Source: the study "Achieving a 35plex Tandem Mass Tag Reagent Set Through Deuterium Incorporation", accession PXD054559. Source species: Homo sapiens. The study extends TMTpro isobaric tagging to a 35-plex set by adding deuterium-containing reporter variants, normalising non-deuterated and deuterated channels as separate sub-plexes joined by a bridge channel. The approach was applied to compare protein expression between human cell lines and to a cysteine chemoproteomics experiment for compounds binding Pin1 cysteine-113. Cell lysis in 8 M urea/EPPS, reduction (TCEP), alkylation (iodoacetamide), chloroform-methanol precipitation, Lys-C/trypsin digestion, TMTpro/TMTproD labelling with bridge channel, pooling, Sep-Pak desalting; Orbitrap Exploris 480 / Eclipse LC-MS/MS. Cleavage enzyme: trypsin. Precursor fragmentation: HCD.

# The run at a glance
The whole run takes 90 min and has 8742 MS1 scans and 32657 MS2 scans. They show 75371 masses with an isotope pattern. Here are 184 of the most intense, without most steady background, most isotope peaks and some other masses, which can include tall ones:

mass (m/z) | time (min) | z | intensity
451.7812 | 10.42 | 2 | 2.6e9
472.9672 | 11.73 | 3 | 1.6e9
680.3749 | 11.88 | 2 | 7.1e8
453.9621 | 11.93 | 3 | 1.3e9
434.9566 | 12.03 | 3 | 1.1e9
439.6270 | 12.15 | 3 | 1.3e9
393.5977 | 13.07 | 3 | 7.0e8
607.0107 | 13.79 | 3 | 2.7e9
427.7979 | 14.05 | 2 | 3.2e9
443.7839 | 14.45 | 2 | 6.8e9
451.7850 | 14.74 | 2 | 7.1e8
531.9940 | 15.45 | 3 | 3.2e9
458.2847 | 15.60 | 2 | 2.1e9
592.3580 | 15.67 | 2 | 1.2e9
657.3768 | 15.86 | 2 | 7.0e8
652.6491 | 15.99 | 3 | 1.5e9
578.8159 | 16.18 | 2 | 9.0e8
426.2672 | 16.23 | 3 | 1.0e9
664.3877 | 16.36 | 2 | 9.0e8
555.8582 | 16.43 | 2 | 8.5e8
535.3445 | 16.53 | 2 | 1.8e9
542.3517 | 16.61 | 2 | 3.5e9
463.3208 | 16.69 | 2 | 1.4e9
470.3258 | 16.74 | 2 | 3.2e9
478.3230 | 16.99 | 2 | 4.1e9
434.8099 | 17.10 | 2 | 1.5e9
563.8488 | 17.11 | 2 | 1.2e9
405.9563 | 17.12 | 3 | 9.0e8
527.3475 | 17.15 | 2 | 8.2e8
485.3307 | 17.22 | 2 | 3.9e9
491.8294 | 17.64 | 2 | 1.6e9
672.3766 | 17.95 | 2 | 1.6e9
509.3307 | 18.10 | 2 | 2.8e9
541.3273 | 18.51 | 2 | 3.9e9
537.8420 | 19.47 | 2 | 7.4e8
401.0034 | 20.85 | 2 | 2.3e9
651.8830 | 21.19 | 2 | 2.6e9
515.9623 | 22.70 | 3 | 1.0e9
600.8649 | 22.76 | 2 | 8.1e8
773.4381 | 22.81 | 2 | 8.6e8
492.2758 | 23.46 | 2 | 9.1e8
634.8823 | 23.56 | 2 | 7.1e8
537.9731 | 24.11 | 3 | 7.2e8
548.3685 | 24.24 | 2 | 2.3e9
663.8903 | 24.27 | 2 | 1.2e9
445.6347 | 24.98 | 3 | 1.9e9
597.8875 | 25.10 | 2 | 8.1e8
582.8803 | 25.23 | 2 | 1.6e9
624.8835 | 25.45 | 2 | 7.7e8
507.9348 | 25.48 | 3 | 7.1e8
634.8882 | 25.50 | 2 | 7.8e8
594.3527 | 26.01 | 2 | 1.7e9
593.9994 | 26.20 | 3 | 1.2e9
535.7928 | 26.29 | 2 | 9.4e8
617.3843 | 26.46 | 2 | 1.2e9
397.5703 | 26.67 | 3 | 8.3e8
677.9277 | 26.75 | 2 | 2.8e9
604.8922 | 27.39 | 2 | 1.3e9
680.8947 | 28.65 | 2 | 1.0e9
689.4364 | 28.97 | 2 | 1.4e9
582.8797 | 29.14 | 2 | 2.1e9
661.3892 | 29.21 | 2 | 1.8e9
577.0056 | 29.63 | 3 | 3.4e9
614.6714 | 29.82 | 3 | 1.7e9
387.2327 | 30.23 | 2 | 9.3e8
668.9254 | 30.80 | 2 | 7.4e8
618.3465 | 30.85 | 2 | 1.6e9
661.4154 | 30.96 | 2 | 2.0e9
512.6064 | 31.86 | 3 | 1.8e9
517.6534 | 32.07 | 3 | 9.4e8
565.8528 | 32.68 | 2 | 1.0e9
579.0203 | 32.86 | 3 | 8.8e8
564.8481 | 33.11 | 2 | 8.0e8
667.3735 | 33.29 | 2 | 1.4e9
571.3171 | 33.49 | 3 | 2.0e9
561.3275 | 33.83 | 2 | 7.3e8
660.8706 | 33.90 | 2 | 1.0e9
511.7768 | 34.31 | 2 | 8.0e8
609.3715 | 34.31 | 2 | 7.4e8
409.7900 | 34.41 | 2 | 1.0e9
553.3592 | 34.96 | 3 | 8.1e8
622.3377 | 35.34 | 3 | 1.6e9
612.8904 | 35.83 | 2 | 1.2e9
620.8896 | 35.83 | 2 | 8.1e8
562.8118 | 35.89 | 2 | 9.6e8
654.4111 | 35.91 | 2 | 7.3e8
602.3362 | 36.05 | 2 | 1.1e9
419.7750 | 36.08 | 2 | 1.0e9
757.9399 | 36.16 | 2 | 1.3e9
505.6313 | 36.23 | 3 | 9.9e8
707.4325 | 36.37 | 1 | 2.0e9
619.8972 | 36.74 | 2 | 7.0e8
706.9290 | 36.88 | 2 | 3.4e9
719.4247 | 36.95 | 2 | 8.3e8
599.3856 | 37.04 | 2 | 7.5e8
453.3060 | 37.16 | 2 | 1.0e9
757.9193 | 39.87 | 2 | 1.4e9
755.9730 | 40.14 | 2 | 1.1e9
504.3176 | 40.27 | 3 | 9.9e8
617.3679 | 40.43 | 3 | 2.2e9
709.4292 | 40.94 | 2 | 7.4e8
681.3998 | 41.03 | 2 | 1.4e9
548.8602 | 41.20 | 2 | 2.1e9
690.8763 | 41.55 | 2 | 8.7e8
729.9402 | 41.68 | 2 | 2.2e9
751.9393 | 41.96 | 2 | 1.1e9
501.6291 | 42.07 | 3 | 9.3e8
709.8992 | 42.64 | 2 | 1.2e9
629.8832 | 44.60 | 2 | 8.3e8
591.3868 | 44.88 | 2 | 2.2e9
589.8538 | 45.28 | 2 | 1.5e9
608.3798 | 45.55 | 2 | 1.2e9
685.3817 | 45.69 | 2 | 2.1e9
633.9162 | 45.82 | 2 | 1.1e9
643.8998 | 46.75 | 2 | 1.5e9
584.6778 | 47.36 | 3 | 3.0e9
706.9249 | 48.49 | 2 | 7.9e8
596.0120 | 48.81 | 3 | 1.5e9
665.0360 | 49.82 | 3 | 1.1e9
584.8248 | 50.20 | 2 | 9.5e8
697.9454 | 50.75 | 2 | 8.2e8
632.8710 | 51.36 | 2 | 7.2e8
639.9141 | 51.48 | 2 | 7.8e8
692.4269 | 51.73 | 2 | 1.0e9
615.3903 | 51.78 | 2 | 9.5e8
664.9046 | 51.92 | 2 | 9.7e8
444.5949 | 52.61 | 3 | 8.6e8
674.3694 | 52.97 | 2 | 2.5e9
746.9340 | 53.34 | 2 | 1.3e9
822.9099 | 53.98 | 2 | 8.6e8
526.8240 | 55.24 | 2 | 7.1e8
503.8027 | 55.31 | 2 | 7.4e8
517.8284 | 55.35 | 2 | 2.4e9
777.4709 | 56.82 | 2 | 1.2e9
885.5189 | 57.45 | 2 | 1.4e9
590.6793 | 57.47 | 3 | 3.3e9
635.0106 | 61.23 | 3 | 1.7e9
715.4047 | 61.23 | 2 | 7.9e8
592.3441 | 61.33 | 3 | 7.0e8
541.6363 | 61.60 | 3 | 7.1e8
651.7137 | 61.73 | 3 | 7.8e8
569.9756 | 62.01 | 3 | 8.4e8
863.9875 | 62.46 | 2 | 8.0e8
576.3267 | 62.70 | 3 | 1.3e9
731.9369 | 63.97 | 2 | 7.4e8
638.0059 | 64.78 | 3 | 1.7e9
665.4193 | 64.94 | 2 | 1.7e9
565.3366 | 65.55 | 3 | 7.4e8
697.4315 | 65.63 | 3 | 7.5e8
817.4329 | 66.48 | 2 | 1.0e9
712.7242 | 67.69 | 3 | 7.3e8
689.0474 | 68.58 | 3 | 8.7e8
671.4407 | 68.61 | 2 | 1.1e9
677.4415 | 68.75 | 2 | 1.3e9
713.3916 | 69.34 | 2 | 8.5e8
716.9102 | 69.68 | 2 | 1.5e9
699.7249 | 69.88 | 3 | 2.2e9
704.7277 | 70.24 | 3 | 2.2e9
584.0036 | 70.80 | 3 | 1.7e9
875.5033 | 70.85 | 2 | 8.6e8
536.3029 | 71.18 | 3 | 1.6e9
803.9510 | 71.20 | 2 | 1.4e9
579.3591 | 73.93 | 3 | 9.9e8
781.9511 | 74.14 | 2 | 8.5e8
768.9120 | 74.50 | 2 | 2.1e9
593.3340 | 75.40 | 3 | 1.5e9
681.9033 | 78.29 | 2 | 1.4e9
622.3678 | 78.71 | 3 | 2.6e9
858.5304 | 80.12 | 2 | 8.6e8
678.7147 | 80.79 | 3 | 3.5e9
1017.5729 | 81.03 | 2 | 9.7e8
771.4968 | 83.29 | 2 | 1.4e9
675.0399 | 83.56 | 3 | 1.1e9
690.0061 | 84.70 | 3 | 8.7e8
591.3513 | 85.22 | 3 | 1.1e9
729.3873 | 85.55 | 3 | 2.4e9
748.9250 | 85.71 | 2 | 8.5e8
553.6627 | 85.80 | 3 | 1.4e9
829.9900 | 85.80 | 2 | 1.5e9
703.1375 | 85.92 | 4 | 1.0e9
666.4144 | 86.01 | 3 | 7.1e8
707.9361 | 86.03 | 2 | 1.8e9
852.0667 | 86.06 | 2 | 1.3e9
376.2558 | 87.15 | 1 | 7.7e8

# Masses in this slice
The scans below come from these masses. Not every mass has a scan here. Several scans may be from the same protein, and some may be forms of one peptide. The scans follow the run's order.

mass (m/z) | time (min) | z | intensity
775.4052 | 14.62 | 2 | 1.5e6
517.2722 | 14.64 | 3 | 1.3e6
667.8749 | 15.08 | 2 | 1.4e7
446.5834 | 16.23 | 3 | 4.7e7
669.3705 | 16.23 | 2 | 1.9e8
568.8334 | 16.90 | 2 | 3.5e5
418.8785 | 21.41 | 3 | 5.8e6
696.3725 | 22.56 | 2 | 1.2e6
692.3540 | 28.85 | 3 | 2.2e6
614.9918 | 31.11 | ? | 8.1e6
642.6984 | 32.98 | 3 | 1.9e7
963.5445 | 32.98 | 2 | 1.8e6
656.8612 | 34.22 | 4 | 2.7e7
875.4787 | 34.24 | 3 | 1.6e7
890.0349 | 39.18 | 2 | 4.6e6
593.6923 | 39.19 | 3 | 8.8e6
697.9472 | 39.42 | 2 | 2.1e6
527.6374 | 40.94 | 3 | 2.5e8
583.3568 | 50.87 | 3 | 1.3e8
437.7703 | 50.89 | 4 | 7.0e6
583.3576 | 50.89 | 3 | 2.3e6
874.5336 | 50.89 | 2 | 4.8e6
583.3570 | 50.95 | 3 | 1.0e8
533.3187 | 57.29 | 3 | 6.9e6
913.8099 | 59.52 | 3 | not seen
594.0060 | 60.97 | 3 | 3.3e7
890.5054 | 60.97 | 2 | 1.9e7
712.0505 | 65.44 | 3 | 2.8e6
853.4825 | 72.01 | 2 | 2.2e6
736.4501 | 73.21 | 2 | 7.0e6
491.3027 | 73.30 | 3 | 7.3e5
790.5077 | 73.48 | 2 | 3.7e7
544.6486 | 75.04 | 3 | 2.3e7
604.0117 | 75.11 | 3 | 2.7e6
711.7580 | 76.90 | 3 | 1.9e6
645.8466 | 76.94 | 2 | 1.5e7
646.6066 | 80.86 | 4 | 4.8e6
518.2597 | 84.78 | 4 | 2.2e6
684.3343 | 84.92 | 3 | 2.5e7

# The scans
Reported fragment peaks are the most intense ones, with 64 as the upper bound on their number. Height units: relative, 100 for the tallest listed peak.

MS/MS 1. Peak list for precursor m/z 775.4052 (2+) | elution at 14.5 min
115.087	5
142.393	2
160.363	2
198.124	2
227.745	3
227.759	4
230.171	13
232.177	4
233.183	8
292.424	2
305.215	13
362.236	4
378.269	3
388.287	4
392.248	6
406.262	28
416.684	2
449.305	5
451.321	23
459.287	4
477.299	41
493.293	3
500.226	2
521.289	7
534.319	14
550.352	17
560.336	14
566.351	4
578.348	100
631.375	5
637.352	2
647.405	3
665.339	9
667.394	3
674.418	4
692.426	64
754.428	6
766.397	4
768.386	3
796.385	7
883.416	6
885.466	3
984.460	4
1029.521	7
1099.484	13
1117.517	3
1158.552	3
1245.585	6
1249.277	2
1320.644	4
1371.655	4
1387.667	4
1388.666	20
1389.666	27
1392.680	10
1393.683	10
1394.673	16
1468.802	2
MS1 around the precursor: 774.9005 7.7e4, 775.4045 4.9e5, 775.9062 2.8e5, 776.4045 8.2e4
What it could be:
1. [TMTpro]-SEGSMSTDK[TMTpro]	99%
Source protein: SAFB-like transcription modulator (SLTM, Q9NWH9)
Marked peaks: tag ion = 305.215, b1 = 392.248, y1 = 451.321, a2 = 493.293, b2 = 521.289, y2 = 566.351, a4 = 637.352, b4 = 665.339, y3 = 667.394, y4 = 754.428, precursor-H2O++ = 766.397, a5 = 768.386, b5 = 796.385, b6 = 883.416, y5 = 885.466, b7 = 984.460, y7 = 1029.521, b8 = 1099.484, y8 = 1158.552

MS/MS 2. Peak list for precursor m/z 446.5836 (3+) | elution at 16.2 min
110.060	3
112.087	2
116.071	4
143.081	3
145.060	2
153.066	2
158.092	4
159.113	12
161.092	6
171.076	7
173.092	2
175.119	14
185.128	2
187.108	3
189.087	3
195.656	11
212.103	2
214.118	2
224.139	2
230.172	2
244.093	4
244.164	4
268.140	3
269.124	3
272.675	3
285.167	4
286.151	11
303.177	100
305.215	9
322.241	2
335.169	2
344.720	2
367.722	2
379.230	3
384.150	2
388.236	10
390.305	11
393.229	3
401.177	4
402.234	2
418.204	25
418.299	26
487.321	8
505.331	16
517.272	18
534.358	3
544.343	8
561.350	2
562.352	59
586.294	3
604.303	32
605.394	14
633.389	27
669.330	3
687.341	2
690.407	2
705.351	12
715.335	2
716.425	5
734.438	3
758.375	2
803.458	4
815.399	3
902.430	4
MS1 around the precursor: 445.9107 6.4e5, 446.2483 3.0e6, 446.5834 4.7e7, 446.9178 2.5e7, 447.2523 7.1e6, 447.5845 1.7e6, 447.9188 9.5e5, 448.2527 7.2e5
What it could be:
1. [TMTpro]-ISGATSVDQR	99%
Source protein: Nucleolar RNA helicase 2 (DDX21, Q9NR30)
Marked peaks: Imm-R-NH3 = 112.087, internal SG = 145.060, y1-NH3 = 158.092, internal SV-CO = 159.113, internal TS-CO = 161.092, internal TS-H2O = 171.076, internal AT = 173.092, y1 = 175.119, internal SV = 187.108, internal TS = 189.087, internal DQ = 244.093, y2-H2O = 285.167, y2-NH3 = 286.151, y2 = 303.177, tag ion = 305.215, a1 = 390.305, y3-NH3 = 401.177, y3 = 418.204, b1 = 418.299, b2-H2O = 487.321, b2 = 505.331, y4 = 517.272, a3 = 534.358, b3-H2O = 544.343, b3 = 562.352, y5-H2O = 586.294, y5 = 604.303, a4 = 605.394, b4 = 633.389, y6-H2O = 687.341, y6 = 705.351, b5-H2O = 716.425, b5 = 734.438, y7-H2O = 758.375, b6-H2O = 803.458, y8-H2O = 815.399, y9-H2O = 902.430

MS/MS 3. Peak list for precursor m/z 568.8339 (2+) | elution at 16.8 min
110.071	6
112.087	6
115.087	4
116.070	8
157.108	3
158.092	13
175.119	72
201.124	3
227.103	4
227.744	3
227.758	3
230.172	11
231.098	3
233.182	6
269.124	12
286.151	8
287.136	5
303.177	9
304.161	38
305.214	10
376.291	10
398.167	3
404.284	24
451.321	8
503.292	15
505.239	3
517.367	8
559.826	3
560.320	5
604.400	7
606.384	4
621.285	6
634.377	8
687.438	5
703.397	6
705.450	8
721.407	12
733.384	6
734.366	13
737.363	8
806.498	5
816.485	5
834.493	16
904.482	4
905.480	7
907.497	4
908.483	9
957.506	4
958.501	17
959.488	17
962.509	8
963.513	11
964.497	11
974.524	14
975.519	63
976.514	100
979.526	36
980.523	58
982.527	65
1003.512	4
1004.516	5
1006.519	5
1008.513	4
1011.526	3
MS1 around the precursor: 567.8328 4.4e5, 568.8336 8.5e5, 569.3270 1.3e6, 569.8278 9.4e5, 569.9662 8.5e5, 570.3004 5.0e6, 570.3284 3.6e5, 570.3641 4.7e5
What it could be:
1. [TMTpro]-VTESLQR	95%
Source protein: EF-hand calcium-binding domain-containing protein 4B (CRACR2A, Q9BSW2)
Marked peaks: Imm-R-NH3 = 112.087, y1-H2O = 157.108, y1-NH3 = 158.092, y1 = 175.119, y2-NH3 = 286.151, y2 = 303.177, tag ion = 305.214, a1 = 376.291, b1 = 404.284, y4 = 503.292, precursor-H2O++ = 559.826, precursor-NH3++ = 560.320, a3 = 606.384, b3 = 634.377, b4-H2O = 703.397, b4 = 721.407, y6 = 733.384, a5 = 806.498, b5-H2O = 816.485, b5 = 834.493

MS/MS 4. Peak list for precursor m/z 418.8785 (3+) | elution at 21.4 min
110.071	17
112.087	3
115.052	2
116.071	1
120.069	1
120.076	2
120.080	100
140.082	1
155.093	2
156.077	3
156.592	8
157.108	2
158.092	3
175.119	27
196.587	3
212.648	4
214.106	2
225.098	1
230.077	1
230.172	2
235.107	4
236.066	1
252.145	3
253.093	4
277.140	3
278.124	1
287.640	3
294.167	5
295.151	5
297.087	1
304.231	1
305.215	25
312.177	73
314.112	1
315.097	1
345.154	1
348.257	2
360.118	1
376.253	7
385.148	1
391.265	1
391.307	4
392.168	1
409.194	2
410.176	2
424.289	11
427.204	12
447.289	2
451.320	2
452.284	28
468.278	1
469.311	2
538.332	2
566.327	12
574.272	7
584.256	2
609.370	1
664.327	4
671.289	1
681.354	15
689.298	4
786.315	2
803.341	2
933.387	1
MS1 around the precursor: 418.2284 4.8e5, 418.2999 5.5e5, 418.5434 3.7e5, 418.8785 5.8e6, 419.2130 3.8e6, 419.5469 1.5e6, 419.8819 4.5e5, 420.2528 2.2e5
What it could be:
1. [TMTpro]-FNDFDHR	99%
Source protein: SAFB-like transcription modulator (SLTM, Q9NWH9)
Marked peaks: Imm-H = 110.071, Imm-R-NH3 = 112.087, Imm-F = 120.080, y2++ = 156.592, y1-H2O = 157.108, y1-NH3 = 158.092, y1 = 175.119, y3++ = 214.106, internal DH-CO = 225.098, internal ND = 230.077, internal DH = 253.093, y4++ = 287.640, y2-H2O = 294.167, y2-NH3 = 295.151, tag ion = 305.215, y2 = 312.177, y5++ = 345.154, y3-H2O = 409.194, y3-NH3 = 410.176, a1 = 424.289, y3 = 427.204, b1 = 452.284, a2 = 538.332, b2 = 566.327, y4 = 574.272, b3-NH3 = 664.327, y5-H2O = 671.289, b3 = 681.354, y5 = 689.298, y6-NH3 = 786.315, y6 = 803.341

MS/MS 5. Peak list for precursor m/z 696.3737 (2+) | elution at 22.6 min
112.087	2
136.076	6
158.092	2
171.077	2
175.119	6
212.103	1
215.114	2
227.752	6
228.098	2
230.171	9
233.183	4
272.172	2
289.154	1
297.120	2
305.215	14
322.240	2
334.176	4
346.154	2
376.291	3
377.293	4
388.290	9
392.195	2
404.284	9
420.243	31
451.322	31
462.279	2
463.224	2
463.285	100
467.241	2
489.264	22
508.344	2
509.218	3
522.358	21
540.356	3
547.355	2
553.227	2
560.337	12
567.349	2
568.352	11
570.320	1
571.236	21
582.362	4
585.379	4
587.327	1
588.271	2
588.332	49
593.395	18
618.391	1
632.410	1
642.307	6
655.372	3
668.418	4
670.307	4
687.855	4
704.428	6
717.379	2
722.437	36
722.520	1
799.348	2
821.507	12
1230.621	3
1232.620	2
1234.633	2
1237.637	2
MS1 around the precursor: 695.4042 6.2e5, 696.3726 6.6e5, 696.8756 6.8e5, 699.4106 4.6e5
What it could be:
1. [TMTpro]-DC[Trioxidation]VEAAK[TMTpro]	90%
Source protein: Vigilin (HDLBP, Q00341)
Marked peaks: tag ion = 305.215, b1 = 420.243, y1 = 451.322, y2 = 522.358, b2-H2O = 553.227, b2 = 571.236, y3 = 593.395, a3 = 642.307, b3 = 670.307, precursor-NH3++ = 687.855, y4-H2O = 704.428, y4 = 722.437, b4 = 799.348, y5 = 821.507

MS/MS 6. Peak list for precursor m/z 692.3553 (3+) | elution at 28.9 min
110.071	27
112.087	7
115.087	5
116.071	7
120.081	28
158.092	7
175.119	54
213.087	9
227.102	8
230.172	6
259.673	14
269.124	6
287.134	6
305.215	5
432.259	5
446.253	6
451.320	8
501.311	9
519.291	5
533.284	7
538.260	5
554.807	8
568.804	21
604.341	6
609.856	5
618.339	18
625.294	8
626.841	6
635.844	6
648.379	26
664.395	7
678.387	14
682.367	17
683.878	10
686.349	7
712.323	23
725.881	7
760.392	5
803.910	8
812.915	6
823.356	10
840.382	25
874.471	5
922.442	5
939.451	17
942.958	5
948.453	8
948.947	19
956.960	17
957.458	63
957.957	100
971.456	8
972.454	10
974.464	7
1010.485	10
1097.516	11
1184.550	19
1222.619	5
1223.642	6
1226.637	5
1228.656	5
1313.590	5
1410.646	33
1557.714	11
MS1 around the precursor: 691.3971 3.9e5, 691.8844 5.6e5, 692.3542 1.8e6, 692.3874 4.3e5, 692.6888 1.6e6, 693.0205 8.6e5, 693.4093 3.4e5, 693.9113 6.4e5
What it could be:
1. [TMTpro]-GRFPESSAVQSSSFER	99%
Source protein: SAFB-like transcription modulator (SLTM, Q9NWH9)
Marked peaks: Imm-R-NH3 = 112.087, Imm-F = 120.081, y1-NH3 = 158.092, y1 = 175.119, internal PE = 227.102, b2++ = 259.673, y2-NH3 = 287.134, tag ion = 305.215, b5++ = 446.253, b2-NH3 = 501.311, b7++ = 533.284, y4 = 538.260, b8++ = 568.804, b9++ = 618.339, y5 = 625.294, b3-NH3 = 648.379, b10++ = 682.367, precursor-H2O+++ = 686.349, y6 = 712.323, b11++ = 725.881, b12-H2O++ = 760.392, b13-H2O++ = 803.910, b13++ = 812.915, y7-NH3 = 823.356, y7 = 840.382, b5-NH3 = 874.471, y8 = 939.451, y9 = 1010.485, y10 = 1097.516, y11 = 1184.550, y12 = 1313.590, y13 = 1410.646, y14 = 1557.714

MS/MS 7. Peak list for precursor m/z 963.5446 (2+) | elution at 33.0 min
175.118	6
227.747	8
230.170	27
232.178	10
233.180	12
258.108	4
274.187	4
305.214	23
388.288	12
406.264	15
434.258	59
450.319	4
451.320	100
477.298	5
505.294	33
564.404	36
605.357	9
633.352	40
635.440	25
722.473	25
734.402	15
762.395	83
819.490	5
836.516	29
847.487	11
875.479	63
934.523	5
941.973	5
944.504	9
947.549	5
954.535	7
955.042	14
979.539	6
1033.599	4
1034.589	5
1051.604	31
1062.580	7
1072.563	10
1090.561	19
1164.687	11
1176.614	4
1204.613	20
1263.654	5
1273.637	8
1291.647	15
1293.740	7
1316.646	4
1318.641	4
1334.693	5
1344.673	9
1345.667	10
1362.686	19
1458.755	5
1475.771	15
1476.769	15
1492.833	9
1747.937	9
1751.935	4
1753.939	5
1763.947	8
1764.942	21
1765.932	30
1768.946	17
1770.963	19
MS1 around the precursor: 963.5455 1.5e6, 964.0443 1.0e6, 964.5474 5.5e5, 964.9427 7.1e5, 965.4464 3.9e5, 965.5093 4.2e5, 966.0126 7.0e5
What it could be:
1. [TMTpro]-EAQELSQNSAIK[TMTpro]	99%
Source protein: Nucleolar RNA helicase 2 (DDX21, Q9NR30)
Marked peaks: internal QE = 258.108, tag ion = 305.214, a1 = 406.264, b1 = 434.258, y1 = 451.320, a2 = 477.298, b2 = 505.294, y2 = 564.404, a3 = 605.357, b3 = 633.352, y3 = 635.440, y4 = 722.473, a4 = 734.402, b4 = 762.395, y5-NH3 = 819.490, y5 = 836.516, a5 = 847.487, b5 = 875.479, b6-H2O = 944.504, y6-NH3 = 947.549, precursor-H2O++ = 954.535, precursor-H2O++ M+1 = 955.042, y7-H2O = 1033.599, y7-NH3 = 1034.589, y7 = 1051.604, a7 = 1062.580, b7-H2O = 1072.563, b7 = 1090.561, y8 = 1164.687, a8 = 1176.614, b8 = 1204.613, a9 = 1263.654, b9-H2O = 1273.637, b9 = 1291.647, y9 = 1293.740, a10 = 1334.693, b10-H2O = 1344.673, b10-NH3 = 1345.667, b10 = 1362.686, b11 = 1475.771, b11 M+1 = 1476.769, y11 = 1492.833

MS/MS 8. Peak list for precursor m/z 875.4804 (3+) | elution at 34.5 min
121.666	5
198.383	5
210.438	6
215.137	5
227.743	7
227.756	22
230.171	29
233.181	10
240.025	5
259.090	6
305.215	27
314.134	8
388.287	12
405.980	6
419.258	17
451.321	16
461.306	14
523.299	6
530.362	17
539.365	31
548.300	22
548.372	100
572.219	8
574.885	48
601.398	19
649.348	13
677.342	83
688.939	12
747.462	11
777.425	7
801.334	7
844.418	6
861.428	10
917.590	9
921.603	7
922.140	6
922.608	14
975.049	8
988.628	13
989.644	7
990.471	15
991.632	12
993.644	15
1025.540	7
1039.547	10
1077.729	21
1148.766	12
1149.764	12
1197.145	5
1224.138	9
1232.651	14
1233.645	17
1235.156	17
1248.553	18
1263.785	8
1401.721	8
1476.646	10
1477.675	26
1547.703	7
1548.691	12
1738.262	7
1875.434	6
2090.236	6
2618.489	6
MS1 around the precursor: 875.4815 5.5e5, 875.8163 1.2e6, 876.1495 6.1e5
What it could be:
1. [TMTpro]-NEEPSEEEIDAPK[TMTpro]PK[TMTpro]	99%
Source protein: Nucleolar RNA helicase 2 (DDX21, Q9NR30)
Marked peaks: internal EE = 259.090, tag ion = 305.215, internal EPS = 314.134, b1 = 419.258, y1 = 451.321, y2-H2O = 530.362, y4++ = 539.365, b2 = 548.300, y2 = 548.372, internal PSEEE = 572.219, y5++ = 574.885, internal APK[TMTpro] = 601.398, a3 = 649.348, b3 = 677.342, y7++ = 688.939, b5 = 861.428, b6 = 990.471, y4 = 1077.729, y5 = 1148.766, y5 M+1 = 1149.764, b8 = 1248.553, y6 = 1263.785, b10 = 1476.646, b11 = 1547.703

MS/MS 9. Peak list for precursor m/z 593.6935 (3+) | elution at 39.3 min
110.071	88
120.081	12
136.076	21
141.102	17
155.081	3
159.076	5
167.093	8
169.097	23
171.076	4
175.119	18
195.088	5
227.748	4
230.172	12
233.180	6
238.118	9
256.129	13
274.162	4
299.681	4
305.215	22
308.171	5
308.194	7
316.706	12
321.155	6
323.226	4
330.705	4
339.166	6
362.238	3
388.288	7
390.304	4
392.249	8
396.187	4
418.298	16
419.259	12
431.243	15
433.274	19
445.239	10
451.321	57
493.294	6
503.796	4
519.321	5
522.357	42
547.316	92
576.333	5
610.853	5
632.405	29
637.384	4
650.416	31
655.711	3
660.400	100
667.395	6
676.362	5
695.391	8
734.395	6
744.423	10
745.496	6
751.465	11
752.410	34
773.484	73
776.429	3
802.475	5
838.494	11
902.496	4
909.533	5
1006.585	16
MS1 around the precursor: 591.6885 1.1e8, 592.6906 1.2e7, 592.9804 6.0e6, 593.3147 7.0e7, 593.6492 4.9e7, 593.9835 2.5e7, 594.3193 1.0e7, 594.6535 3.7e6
What it could be:
1. [TMTpro]-QNIIPASTGAAK[TMTpro]	99%
Source protein: Glyceraldehyde-3-phosphate dehydrogenase (GAPDH, P04406) (or a close relative)
Marked peaks: internal PA-CO = 141.102, internal AS = 159.076, internal PA = 169.097, internal PAS-H2O = 238.118, internal PAS = 256.129, tag ion = 305.215, b1 = 433.274, y1 = 451.321, y8++ = 503.796, a2 = 519.321, y2 = 522.357, b2 = 547.316, a3 = 632.405, y4 = 650.416, b3 = 660.400, y5 = 751.465, b4 = 773.484, y6 = 838.494, y7 = 909.533, y8 = 1006.585

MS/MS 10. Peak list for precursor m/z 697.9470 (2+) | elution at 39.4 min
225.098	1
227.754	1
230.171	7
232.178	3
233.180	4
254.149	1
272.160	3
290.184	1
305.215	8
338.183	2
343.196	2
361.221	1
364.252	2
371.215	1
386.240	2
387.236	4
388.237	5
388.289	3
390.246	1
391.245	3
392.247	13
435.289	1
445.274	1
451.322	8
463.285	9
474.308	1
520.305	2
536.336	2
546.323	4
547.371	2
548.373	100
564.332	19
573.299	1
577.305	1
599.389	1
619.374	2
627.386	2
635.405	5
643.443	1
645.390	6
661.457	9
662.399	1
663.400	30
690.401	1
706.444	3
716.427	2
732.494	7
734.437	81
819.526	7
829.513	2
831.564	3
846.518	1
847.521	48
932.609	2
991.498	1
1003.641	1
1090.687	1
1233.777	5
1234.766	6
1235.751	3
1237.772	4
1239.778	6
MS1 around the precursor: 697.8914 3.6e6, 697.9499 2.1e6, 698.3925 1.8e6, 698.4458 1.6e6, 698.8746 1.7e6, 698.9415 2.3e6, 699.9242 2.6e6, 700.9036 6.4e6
What it could be:
1. [TMTpro]-SATVAIPK[TMTpro]	90%
2. [TMTpro]-SATVALPK[TMTpro]	5%
These differ only by I and L, which have the same mass.
Source protein: Vigilin (HDLBP, Q00341) (or a close relative)
Marked peaks, taking the likeliest candidate: internal ATV-H2O = 254.149, internal ATV = 272.160, tag ion = 305.215, internal ATVA = 343.196, a1 = 364.252, b1 = 392.247, a2 = 435.289, b2-H2O = 445.274, y1 = 451.322, b2 = 463.285, a3 = 536.336, b3-H2O = 546.323, y2 = 548.373, b3 = 564.332, a4 = 635.405, y3-H2O = 643.443, b4-H2O = 645.390, y3 = 661.457, b4 = 663.400, a5 = 706.444, b5-H2O = 716.427, y4 = 732.494, b5 = 734.437, a6 = 819.526, b6-H2O = 829.513, y5 = 831.564, b6 = 847.521, y6 = 932.609, y7 = 1003.641

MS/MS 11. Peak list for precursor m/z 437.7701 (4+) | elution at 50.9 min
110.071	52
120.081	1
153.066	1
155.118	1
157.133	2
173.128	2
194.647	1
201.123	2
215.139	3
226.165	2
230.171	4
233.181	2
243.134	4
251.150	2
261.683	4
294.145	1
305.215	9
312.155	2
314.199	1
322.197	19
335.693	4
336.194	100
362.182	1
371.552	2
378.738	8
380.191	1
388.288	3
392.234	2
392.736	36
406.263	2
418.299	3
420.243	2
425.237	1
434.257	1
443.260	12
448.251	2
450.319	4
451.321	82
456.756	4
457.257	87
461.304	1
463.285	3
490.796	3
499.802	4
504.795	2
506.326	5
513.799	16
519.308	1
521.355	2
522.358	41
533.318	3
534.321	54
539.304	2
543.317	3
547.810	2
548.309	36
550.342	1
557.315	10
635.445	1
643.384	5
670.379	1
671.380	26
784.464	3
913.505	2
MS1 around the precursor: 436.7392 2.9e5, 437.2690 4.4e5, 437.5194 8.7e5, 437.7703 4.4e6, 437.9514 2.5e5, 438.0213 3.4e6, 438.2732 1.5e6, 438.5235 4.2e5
What it could be:
1. [TMTpro]-TGAHLELSLAK[TMTpro]	99%
Source protein: Vigilin (HDLBP, Q00341)
Marked peaks: Imm-H = 110.071, internal LS-CO = 173.128, internal LS = 201.123, internal LE-CO = 215.139, y1++ = 226.165, internal LE = 243.134, internal HL = 251.150, y2++ = 261.683, tag ion = 305.215, b4++ = 336.194, internal HLE-H2O = 362.182, internal HLE = 380.191, b5++ = 392.736, b1 = 406.263, b6-H2O++ = 448.251, y1 = 451.321, b6++ = 457.257, b2 = 463.285, b7-H2O++ = 504.795, a3 = 506.326, b7++ = 513.799, y2 = 522.358, b3 = 534.321, b8-H2O++ = 548.309, b8++ = 557.315, y3 = 635.445, a4 = 643.384, b4 = 671.380, b5 = 784.464, b6 = 913.505

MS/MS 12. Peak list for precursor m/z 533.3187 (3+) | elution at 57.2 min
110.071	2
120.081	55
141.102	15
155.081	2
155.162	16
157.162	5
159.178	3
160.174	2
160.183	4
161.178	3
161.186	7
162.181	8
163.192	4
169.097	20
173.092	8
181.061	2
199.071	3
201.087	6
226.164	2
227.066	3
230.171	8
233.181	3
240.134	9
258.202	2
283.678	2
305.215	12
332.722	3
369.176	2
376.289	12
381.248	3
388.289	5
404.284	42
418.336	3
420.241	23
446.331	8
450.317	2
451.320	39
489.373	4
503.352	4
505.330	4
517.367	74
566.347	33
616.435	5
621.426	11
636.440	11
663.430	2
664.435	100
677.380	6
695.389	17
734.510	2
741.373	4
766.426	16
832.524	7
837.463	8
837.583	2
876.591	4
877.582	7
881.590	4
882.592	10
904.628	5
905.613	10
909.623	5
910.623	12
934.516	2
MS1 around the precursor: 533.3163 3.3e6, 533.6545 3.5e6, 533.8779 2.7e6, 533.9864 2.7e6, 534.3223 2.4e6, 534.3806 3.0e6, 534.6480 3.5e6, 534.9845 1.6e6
What it could be:
1. [TMTpro]-VIFPAAEDK[TMTpro]	99%
Source protein: Vigilin (HDLBP, Q00341)
Marked peaks: Imm-F = 120.081, internal PA-CO = 141.102, internal PA = 169.097, internal AE-CO = 173.092, internal AE = 201.087, y1++ = 226.164, internal PAA = 240.134, y2++ = 283.678, tag ion = 305.215, internal PAAE = 369.176, a1 = 376.289, b1 = 404.284, y1 = 451.320, a2 = 489.373, b2 = 517.367, y2 = 566.347, a3 = 636.440, b3 = 664.435, y3-H2O = 677.380, y3 = 695.389, y4 = 766.426, b5 = 832.524, y5 = 837.463, y6 = 934.516

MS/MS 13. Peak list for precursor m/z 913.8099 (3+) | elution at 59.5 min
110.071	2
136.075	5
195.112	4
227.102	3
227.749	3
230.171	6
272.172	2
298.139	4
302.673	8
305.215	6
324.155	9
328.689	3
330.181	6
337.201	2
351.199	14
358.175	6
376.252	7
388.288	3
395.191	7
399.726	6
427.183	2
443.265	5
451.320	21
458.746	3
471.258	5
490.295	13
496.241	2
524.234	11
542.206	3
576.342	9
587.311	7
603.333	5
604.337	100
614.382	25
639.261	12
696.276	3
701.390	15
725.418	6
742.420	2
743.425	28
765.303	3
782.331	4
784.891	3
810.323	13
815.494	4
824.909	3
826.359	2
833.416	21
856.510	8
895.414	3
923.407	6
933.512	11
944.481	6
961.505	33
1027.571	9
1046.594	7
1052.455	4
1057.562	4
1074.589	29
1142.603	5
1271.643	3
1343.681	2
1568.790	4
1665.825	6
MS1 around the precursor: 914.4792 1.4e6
What it could be:
1. [TMTpro]-ANNPPYLPPEAEDGNIEYK[TMTpro]	99%
Source protein: GTP-binding protein 2 (GTPBP2, Q9BX10)
Marked peaks: Imm-Y = 136.075, internal PP = 195.112, internal PE = 227.102, internal PEA = 298.139, tag ion = 305.215, internal PPE = 324.155, internal PPY = 358.175, b1 = 376.252, internal PPEA = 395.191, internal PEAE = 427.183, y1 = 451.320, internal PPYL = 471.258, b2 = 490.295, internal PPEAE = 524.234, internal PEAED = 542.206, a3 = 576.342, b3-NH3 = 587.311, b3 = 604.337, y2 = 614.382, internal PPEAED = 639.261, b4 = 701.390, y3-H2O = 725.418, y3 = 743.425, y11++ = 784.891, y12-NH3++ = 824.909, y12++ = 833.416, y4 = 856.510, a6 = 933.512, b6-NH3 = 944.481, b6 = 961.505, y6 = 1027.571, a7 = 1046.594, b7-NH3 = 1057.562, b7 = 1074.589, y7 = 1142.603, y8 = 1271.643, y12 = 1665.825

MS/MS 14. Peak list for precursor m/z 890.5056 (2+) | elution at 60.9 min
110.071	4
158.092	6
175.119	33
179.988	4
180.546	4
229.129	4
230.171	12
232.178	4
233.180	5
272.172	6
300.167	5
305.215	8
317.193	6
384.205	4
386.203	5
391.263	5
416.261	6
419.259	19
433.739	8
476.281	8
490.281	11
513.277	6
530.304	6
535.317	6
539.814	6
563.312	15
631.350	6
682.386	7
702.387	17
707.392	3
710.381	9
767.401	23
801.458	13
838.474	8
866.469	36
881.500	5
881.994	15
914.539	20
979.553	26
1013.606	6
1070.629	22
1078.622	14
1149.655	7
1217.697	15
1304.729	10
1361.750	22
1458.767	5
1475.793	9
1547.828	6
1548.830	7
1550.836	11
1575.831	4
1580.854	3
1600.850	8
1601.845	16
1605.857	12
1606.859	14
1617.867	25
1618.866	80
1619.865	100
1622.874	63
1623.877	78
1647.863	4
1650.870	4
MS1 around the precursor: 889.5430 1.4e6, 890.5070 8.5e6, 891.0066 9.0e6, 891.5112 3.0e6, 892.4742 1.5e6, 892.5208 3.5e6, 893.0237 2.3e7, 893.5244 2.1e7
What it could be:
1. [TMTpro]-NGSFGVLVATNVAAR	99%
Source protein: Nucleolar RNA helicase 2 (DDX21, Q9NR30)
Marked peaks: y1-NH3 = 158.092, y1 = 175.119, y2-NH3 = 229.129, y3-NH3 = 300.167, tag ion = 305.215, y3 = 317.193, internal VATN = 386.203, a1 = 391.263, y4 = 416.261, b1 = 419.259, b2 = 476.281, y5-NH3 = 513.277, y5 = 530.304, a3 = 535.317, b3 = 563.312, y6 = 631.350, a4 = 682.386, y7 = 702.387, b4 = 710.381, b5 = 767.401, y8 = 801.458, a6 = 838.474, b6 = 866.469, precursor-H2O++ = 881.500, precursor-NH3++ = 881.994, y9 = 914.539, b7 = 979.553, y10 = 1013.606, y11 = 1070.629, b8 = 1078.622, b9 = 1149.655, y12 = 1217.697, y13 = 1304.729, y14 = 1361.750

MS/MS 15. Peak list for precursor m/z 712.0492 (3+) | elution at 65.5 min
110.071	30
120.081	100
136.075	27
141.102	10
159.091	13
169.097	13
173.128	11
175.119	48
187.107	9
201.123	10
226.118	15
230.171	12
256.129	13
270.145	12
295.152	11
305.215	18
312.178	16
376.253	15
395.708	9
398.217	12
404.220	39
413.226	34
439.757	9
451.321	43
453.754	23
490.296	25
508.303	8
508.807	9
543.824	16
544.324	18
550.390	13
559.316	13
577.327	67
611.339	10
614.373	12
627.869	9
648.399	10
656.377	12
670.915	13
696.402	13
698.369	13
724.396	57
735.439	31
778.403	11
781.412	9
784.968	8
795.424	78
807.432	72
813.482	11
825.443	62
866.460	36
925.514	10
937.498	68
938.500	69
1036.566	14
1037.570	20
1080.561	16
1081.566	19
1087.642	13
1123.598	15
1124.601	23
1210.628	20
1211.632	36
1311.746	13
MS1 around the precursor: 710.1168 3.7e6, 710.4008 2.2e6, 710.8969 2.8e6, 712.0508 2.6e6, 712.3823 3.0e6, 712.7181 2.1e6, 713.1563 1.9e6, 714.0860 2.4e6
What it could be:
1. [TMTpro]-ANSFTVSSVAAPSWLHR	99%
Source protein: Vigilin (HDLBP, Q00341)
Marked peaks: Imm-H = 110.071, Imm-F = 120.081, internal AP-CO = 141.102, Imm-W = 159.091, internal AP = 169.097, internal TV-CO = 173.128, y1 = 175.119, internal VS = 187.107, internal TV = 201.123, internal APS = 256.129, y2-NH3 = 295.152, tag ion = 305.215, y2 = 312.178, b1 = 376.253, y6++ = 398.217, b2 = 490.296, b3-H2O = 559.316, b3 = 577.327, y4 = 611.339, a4 = 696.402, y5 = 698.369, b4 = 724.396, y6-NH3 = 778.403, y6 = 795.424, b5-H2O = 807.432, b5 = 825.443, y7 = 866.460, y8 = 937.498, y8 M+1 = 938.500, y9 = 1036.566, b8-H2O = 1080.561, b8-H2O M+1 = 1081.566, y10 = 1123.598, y11 = 1210.628

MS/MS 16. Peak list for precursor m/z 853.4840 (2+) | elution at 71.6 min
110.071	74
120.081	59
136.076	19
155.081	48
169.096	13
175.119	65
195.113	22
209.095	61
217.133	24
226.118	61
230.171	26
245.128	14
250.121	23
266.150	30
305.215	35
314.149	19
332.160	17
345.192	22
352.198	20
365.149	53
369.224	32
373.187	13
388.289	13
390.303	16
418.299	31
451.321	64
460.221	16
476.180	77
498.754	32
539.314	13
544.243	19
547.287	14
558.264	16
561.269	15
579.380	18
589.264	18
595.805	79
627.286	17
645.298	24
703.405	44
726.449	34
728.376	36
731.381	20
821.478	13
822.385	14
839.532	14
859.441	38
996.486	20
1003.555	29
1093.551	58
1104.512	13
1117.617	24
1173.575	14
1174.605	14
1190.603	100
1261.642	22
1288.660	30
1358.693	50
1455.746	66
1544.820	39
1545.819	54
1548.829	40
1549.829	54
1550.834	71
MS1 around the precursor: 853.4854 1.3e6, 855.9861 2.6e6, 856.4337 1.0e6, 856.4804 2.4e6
What it could be:
1. [TMTpro]-INGNPITIFQER	75%
Source protein: Glyceraldehyde-3-phosphate dehydrogenase (GAPDH, P04406), if the peptide is right
Marked peaks: Imm-F = 120.081, y1 = 175.119, tag ion = 305.215, a1 = 390.303, b1 = 418.299, y4-H2O = 561.269, b4 = 703.405, y8 = 1003.555, y10 = 1174.605, y11 = 1288.660

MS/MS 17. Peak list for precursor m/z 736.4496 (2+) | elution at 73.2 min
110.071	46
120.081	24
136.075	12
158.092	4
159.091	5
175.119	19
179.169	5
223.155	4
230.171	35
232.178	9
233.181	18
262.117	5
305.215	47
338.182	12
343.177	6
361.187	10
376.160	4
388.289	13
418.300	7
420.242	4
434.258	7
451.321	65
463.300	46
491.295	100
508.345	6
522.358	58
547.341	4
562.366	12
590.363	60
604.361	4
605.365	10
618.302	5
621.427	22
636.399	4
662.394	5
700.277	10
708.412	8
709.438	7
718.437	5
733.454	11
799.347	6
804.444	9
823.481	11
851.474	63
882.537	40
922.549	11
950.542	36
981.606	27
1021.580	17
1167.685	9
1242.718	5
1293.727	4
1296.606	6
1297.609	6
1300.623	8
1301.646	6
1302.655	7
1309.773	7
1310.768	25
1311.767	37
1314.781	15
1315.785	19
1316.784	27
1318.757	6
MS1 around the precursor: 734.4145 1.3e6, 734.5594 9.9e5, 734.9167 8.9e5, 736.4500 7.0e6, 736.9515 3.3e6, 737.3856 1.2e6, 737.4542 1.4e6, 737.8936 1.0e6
What it could be:
1. [TMTpro]-WVFNVAK[TMTpro]	95%
Source protein: Nucleolar RNA helicase 2 (DDX21, Q9NR30)
Marked peaks: Imm-F = 120.081, Imm-W = 159.091, internal FN = 262.117, tag ion = 305.215, internal VFN = 361.187, y1 = 451.321, a1 = 463.300, b1 = 491.295, y2 = 522.358, a2 = 562.366, b2 = 590.363, y3 = 621.427, a3 = 709.438, y4-NH3 = 718.437, a4 = 823.481, b4 = 851.474, y5 = 882.537, a5 = 922.549, b5 = 950.542, y6 = 981.606, b6 = 1021.580

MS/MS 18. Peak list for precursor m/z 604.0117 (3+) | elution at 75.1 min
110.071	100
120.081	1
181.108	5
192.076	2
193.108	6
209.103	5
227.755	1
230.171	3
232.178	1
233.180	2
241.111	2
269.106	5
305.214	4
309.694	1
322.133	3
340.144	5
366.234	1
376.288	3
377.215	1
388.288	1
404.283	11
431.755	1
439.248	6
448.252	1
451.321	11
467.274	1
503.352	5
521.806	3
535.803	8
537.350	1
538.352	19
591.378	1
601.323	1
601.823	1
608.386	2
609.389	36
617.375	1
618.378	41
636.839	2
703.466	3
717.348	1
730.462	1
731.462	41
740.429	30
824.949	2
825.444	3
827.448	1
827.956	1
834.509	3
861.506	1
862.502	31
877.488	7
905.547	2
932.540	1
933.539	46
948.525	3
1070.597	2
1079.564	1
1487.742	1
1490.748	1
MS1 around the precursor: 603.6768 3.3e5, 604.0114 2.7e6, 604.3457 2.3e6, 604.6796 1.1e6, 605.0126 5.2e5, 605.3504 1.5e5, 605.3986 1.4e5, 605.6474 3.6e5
What it could be:
1. [TMTpro]-VVDLMAHMASK[TMTpro]	99%
Source protein: Glyceraldehyde-3-phosphate dehydrogenase (GAPDH, P04406)
Marked peaks: Imm-H = 110.071, internal AH-CO = 181.108, internal AH = 209.103, internal HM-CO = 241.111, internal HM = 269.106, tag ion = 305.214, internal MAH = 340.144, a1 = 376.288, b1 = 404.283, y5++ = 439.248, y1 = 451.321, b2 = 503.352, b7++ = 535.803, y2 = 538.352, y3-H2O = 591.378, b8++ = 601.323, b8++ M+1 = 601.823, y3 = 609.389, b3 = 618.378, b9++ = 636.839, a4 = 703.466, b4 = 731.462, y4 = 740.429, a5 = 834.509, b5 = 862.502, y5 = 877.488, a6 = 905.547, b6 = 933.539, y6 = 948.525, b7 = 1070.597, y7 = 1079.564

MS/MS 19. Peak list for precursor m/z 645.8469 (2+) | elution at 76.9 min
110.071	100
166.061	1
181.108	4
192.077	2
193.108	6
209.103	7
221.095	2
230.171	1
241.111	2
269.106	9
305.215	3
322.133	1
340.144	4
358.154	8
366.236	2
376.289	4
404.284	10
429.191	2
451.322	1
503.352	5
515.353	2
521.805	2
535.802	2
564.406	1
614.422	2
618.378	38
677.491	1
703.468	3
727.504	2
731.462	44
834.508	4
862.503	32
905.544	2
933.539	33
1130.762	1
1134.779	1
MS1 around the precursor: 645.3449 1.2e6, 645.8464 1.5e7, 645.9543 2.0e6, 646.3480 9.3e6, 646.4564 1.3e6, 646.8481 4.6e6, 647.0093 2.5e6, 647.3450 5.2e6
Against scan 18, the neutral mass is about 519.33 Da lighter. Recurring here: scan 18's b1, b2, b3, b4, b5, b6 and b7++. Moved by the same mass: scan 18's y4 to 221.095 (y2 here), y5 to 358.154 (y3 here), y6 to 429.191 (y4 here).
What it could be:
1. [TMTpro]-VVDLMAHMA	99%
Source protein: Glyceraldehyde-3-phosphate dehydrogenase (GAPDH, P04406)
Marked peaks: Imm-H = 110.071, internal AH-CO = 181.108, internal AH = 209.103, y2 = 221.095, internal HM-CO = 241.111, internal HM = 269.106, tag ion = 305.215, y3-H2O = 340.144, y3 = 358.154, a1 = 376.289, b1 = 404.284, y4 = 429.191, b2 = 503.352, b7++ = 535.802, b3 = 618.378, a4 = 703.468, b4 = 731.462, a5 = 834.508, b5 = 862.503, a6 = 905.544, b6 = 933.539

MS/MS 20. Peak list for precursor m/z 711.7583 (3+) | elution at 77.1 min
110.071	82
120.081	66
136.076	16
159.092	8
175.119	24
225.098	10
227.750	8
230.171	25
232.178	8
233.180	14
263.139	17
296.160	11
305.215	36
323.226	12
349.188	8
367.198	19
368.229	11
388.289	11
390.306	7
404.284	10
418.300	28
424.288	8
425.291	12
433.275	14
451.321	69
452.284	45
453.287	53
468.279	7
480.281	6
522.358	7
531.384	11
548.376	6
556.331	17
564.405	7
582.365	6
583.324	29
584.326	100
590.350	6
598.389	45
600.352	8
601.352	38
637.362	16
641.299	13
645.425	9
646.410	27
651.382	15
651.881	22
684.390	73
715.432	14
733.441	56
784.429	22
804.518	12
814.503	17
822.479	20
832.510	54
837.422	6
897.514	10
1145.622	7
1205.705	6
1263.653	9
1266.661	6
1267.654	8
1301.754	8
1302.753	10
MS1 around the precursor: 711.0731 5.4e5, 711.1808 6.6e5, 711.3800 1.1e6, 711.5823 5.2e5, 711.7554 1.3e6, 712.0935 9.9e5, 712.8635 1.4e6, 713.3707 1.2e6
What it could be:
1. [TMTpro]-LLDSVPPTAISHFK[TMTpro]	99%
Source protein: Nucleolar RNA helicase 2 (DDX21, Q9NR30)
Marked peaks: Imm-H = 110.071, Imm-F = 120.081, internal PPT = 296.160, tag ion = 305.215, internal PPTA = 367.198, y3++ = 368.229, a1 = 390.306, b1 = 418.300, y1 = 451.321, internal PPTAI = 480.281, b2 = 531.384, y2 = 598.389, b3 = 646.410, y9++ = 651.382, y9++ M+1 = 651.881, b4-H2O = 715.432, b4 = 733.441, a5 = 804.518, b5-H2O = 814.503, y4 = 822.479, b5 = 832.510, y9 = 1301.754, y9 M+1 = 1302.753

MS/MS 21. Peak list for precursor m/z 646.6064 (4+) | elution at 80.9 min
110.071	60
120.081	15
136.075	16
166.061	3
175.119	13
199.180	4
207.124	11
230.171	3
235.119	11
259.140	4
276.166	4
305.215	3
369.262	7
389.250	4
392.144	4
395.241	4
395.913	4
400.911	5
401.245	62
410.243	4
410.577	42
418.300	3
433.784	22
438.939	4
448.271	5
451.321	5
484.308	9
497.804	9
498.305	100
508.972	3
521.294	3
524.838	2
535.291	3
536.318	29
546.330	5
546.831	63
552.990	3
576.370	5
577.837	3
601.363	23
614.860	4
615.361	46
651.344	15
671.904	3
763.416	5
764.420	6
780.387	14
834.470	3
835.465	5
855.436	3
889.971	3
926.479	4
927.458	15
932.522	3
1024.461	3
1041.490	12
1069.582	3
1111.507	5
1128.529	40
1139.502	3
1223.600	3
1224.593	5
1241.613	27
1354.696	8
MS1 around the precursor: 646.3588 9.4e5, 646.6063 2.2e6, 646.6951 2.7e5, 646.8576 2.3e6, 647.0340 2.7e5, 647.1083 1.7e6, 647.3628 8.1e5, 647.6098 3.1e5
What it could be:
1. [TMTpro]-K[TMTpro]EEPHLLSNFEDFLTR	99%
Source protein: EF-hand calcium-binding domain-containing protein 4B (CRACR2A, Q9BSW2)
Marked peaks: Imm-H = 110.071, Imm-F = 120.081, y1 = 175.119, internal PH-CO = 207.124, internal PH = 235.119, y2-NH3 = 259.140, y2 = 276.166, tag ion = 305.215, b1++ = 369.262, y3 = 389.250, internal FED = 392.144, b5+++ = 410.577, b2++ = 433.784, b6+++ = 448.271, b3++ = 498.305, y4 = 536.318, b4++ = 546.831, b9+++ = 552.990, b5++ = 615.361, y5 = 651.344, b6++ = 671.904, y6 = 780.387, y7 = 927.458, y8-NH3 = 1024.461, y8 = 1041.490, y9-NH3 = 1111.507, y9 = 1128.529, y10-H2O = 1223.600, y10-NH3 = 1224.593, y10 = 1241.613, y11 = 1354.696

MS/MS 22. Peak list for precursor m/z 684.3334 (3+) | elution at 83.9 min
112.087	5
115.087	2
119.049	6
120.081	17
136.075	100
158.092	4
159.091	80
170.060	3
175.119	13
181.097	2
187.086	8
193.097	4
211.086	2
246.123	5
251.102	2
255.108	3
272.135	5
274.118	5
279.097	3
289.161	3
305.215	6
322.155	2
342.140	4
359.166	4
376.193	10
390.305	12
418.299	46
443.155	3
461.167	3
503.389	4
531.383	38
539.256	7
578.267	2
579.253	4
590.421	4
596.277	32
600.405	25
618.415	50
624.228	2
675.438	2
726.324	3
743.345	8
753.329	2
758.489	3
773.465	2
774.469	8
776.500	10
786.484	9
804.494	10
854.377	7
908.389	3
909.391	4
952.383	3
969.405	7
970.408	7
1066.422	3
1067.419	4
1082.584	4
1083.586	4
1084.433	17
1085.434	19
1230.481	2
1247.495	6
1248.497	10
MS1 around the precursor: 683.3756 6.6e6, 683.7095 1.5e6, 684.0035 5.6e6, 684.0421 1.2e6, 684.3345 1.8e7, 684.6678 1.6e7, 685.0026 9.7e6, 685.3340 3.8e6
What it could be:
1. [TMTpro]-LISWYDN[Ammonia-loss]EFGYSNR	75%
Source protein: Glyceraldehyde-3-phosphate dehydrogenase (GAPDH, P04406), if the peptide is right
Marked peaks: Imm-R-NH3 = 112.087, Imm-F = 120.081, Imm-Y = 136.075, y1-NH3 = 158.092, Imm-W = 159.091, y1 = 175.119, internal SW-CO = 246.123, internal YS = 251.102, y2-NH3 = 272.135, internal SW = 274.118, internal YD = 279.097, y2 = 289.161, tag ion = 305.215, y3-NH3 = 359.166, y3 = 376.193, a1 = 390.305, b1 = 418.299, a2 = 503.389, b2 = 531.383, y4 = 539.256, y5-H2O = 578.267, y5-NH3 = 579.253, a3 = 590.421, y5 = 596.277, b3-H2O = 600.405, b3 = 618.415, y6-NH3 = 726.324, y6 = 743.345, a4 = 776.500, b4-H2O = 786.484, b4 = 804.494, y7-H2O = 854.377, y8-NH3 = 952.383, y8 = 969.405, y8 M+1 = 970.408, y9-H2O = 1066.422, b6 = 1082.584, b6 M+1 = 1083.586, y9 = 1084.433, y9 M+1 = 1085.434, y10 = 1247.495, y10 M+1 = 1248.497

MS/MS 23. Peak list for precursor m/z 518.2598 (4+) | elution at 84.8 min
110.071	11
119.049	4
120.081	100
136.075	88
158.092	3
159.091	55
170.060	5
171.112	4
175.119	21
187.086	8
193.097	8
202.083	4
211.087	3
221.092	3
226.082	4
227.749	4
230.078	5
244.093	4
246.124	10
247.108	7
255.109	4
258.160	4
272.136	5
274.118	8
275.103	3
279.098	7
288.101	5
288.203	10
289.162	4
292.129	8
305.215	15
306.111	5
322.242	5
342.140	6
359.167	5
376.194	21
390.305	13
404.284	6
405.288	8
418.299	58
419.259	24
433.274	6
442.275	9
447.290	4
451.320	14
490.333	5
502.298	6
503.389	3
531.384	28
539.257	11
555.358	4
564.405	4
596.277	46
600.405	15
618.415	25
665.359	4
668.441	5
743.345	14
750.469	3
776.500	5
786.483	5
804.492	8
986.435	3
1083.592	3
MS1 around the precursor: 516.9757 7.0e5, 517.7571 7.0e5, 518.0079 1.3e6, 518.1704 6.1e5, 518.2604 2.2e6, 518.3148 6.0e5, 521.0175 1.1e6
What it could be:
1. [TMTpro]-LISWYDNEFGYSNR selected as M+2	99%
Source protein: Glyceraldehyde-3-phosphate dehydrogenase (GAPDH, P04406)
Marked peaks: Imm-F = 120.081, Imm-Y = 136.075, y1-NH3 = 158.092, Imm-W = 159.091, y1 = 175.119, internal GY-CO = 193.097, internal SN = 202.083, internal GY = 221.092, internal NE-H2O = 226.082, internal DN = 230.078, internal NE = 244.093, internal SW-CO = 246.124, y2-NH3 = 272.136, internal SW = 274.118, internal YD = 279.098, y2 = 289.162, tag ion = 305.215, y3-NH3 = 359.167, y3 = 376.194, a1 = 390.305, b1 = 418.299, a2 = 503.389, b2 = 531.384, y4 = 539.257, y5 = 596.277, b3-H2O = 600.405, b3 = 618.415, y6 = 743.345, a4 = 776.500, b4-H2O = 786.483, b4 = 804.492, y8 = 986.435

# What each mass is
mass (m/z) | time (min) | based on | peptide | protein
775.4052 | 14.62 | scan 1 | [TMTpro]-SEGSMSTDK[TMTpro] | SLTM
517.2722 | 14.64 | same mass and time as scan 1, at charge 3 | [TMTpro]-SEGSMSTDK[TMTpro] | SLTM
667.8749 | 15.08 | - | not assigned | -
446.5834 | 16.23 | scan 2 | [TMTpro]-ISGATSVDQR | DDX21
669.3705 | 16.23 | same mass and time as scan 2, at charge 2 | [TMTpro]-ISGATSVDQR | DDX21
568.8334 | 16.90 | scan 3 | [TMTpro]-VTESLQR | CRACR2A
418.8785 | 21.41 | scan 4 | [TMTpro]-FNDFDHR | SLTM
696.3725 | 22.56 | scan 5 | [TMTpro]-DC[Trioxidation]VEAAK[TMTpro] | HDLBP
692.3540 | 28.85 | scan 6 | [TMTpro]-GRFPESSAVQSSSFER | SLTM
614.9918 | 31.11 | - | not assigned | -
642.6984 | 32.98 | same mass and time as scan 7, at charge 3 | [TMTpro]-EAQELSQNSAIK[TMTpro] | DDX21
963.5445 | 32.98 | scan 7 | [TMTpro]-EAQELSQNSAIK[TMTpro] | DDX21
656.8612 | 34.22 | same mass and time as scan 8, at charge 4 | [TMTpro]-NEEPSEEEIDAPK[TMTpro]PK[TMTpro] | DDX21
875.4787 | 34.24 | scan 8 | [TMTpro]-NEEPSEEEIDAPK[TMTpro]PK[TMTpro] | DDX21
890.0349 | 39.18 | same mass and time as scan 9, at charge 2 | [TMTpro]-QNIIPASTGAAK[TMTpro] | GAPDH (or a close relative)
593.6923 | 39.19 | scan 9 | [TMTpro]-QNIIPASTGAAK[TMTpro] | GAPDH (or a close relative)
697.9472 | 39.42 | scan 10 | [TMTpro]-SATVAIPK[TMTpro] | HDLBP (or a close relative)
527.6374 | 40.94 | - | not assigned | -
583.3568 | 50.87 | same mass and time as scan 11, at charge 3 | [TMTpro]-TGAHLELSLAK[TMTpro] | HDLBP
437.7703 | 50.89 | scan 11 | [TMTpro]-TGAHLELSLAK[TMTpro] | HDLBP
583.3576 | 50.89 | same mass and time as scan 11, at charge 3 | [TMTpro]-TGAHLELSLAK[TMTpro] | HDLBP
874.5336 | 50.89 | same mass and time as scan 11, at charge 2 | [TMTpro]-TGAHLELSLAK[TMTpro] | HDLBP
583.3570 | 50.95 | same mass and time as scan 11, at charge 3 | [TMTpro]-TGAHLELSLAK[TMTpro] | HDLBP
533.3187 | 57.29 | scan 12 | [TMTpro]-VIFPAAEDK[TMTpro] | HDLBP
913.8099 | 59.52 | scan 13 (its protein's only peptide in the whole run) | [TMTpro]-ANNPPYLPPEAEDGNIEYK[TMTpro] | GTPBP2 (rests on one peptide)
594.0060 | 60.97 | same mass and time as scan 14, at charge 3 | [TMTpro]-NGSFGVLVATNVAAR | DDX21
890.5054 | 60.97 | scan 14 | [TMTpro]-NGSFGVLVATNVAAR | DDX21
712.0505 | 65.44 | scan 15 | [TMTpro]-ANSFTVSSVAAPSWLHR | HDLBP
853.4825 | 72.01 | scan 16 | [TMTpro]-INGNPITIFQER (uncertain) | GAPDH, if the peptide is right
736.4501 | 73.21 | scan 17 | [TMTpro]-WVFNVAK[TMTpro] | DDX21
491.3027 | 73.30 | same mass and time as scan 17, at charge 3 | [TMTpro]-WVFNVAK[TMTpro] | DDX21
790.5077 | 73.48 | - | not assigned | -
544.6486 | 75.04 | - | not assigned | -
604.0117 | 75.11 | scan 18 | [TMTpro]-VVDLMAHMASK[TMTpro] | GAPDH
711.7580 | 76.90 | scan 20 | [TMTpro]-LLDSVPPTAISHFK[TMTpro] | DDX21
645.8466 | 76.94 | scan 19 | [TMTpro]-VVDLMAHMA | GAPDH
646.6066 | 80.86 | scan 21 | [TMTpro]-K[TMTpro]EEPHLLSNFEDFLTR | CRACR2A
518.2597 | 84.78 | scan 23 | [TMTpro]-LISWYDNEFGYSNR selected as M+2 | GAPDH
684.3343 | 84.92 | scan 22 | [TMTpro]-LISWYDN[Ammonia-loss]EFGYSNR (uncertain) | GAPDH, if the peptide is right

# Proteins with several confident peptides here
- Scans 1, 4 and 6: 3 peptides of SAFB-like transcription modulator (SLTM, Q9NWH9). These scans cover residues 768-774, 777-792 and 885-893 of its 1034 residues.
- Scans 2, 7, 8, 14, 17 and 20: 6 peptides of Nucleolar RNA helicase 2 (DDX21, Q9NR30). These scans cover residues 117-131, 381-387, 450-461, 485-499, 582-595 and 618-627 of its 783 residues.
- Scans 3 and 21: 2 peptides of EF-hand calcium-binding domain-containing protein 4B (CRACR2A, Q9BSW2). These scans cover residues 188-203 and 354-360 of its 731 residues.
- Scans 5, 10, 11, 12 and 15: 5 peptides of Vigilin (HDLBP, Q00341). These scans cover residues 111-121, 152-159, 361-377, 761-769 and 854-860 of its 1268 residues. 1 of the peptides could also come from a close relative.
- Scans 9, 18, 19 and 23: 4 peptides of Glyceraldehyde-3-phosphate dehydrogenase (GAPDH, P04406). These scans cover residues 204-215 and 310-334 of its 335 residues. 1 of the peptides could also come from a close relative. Scans 16 and 22 may belong here too.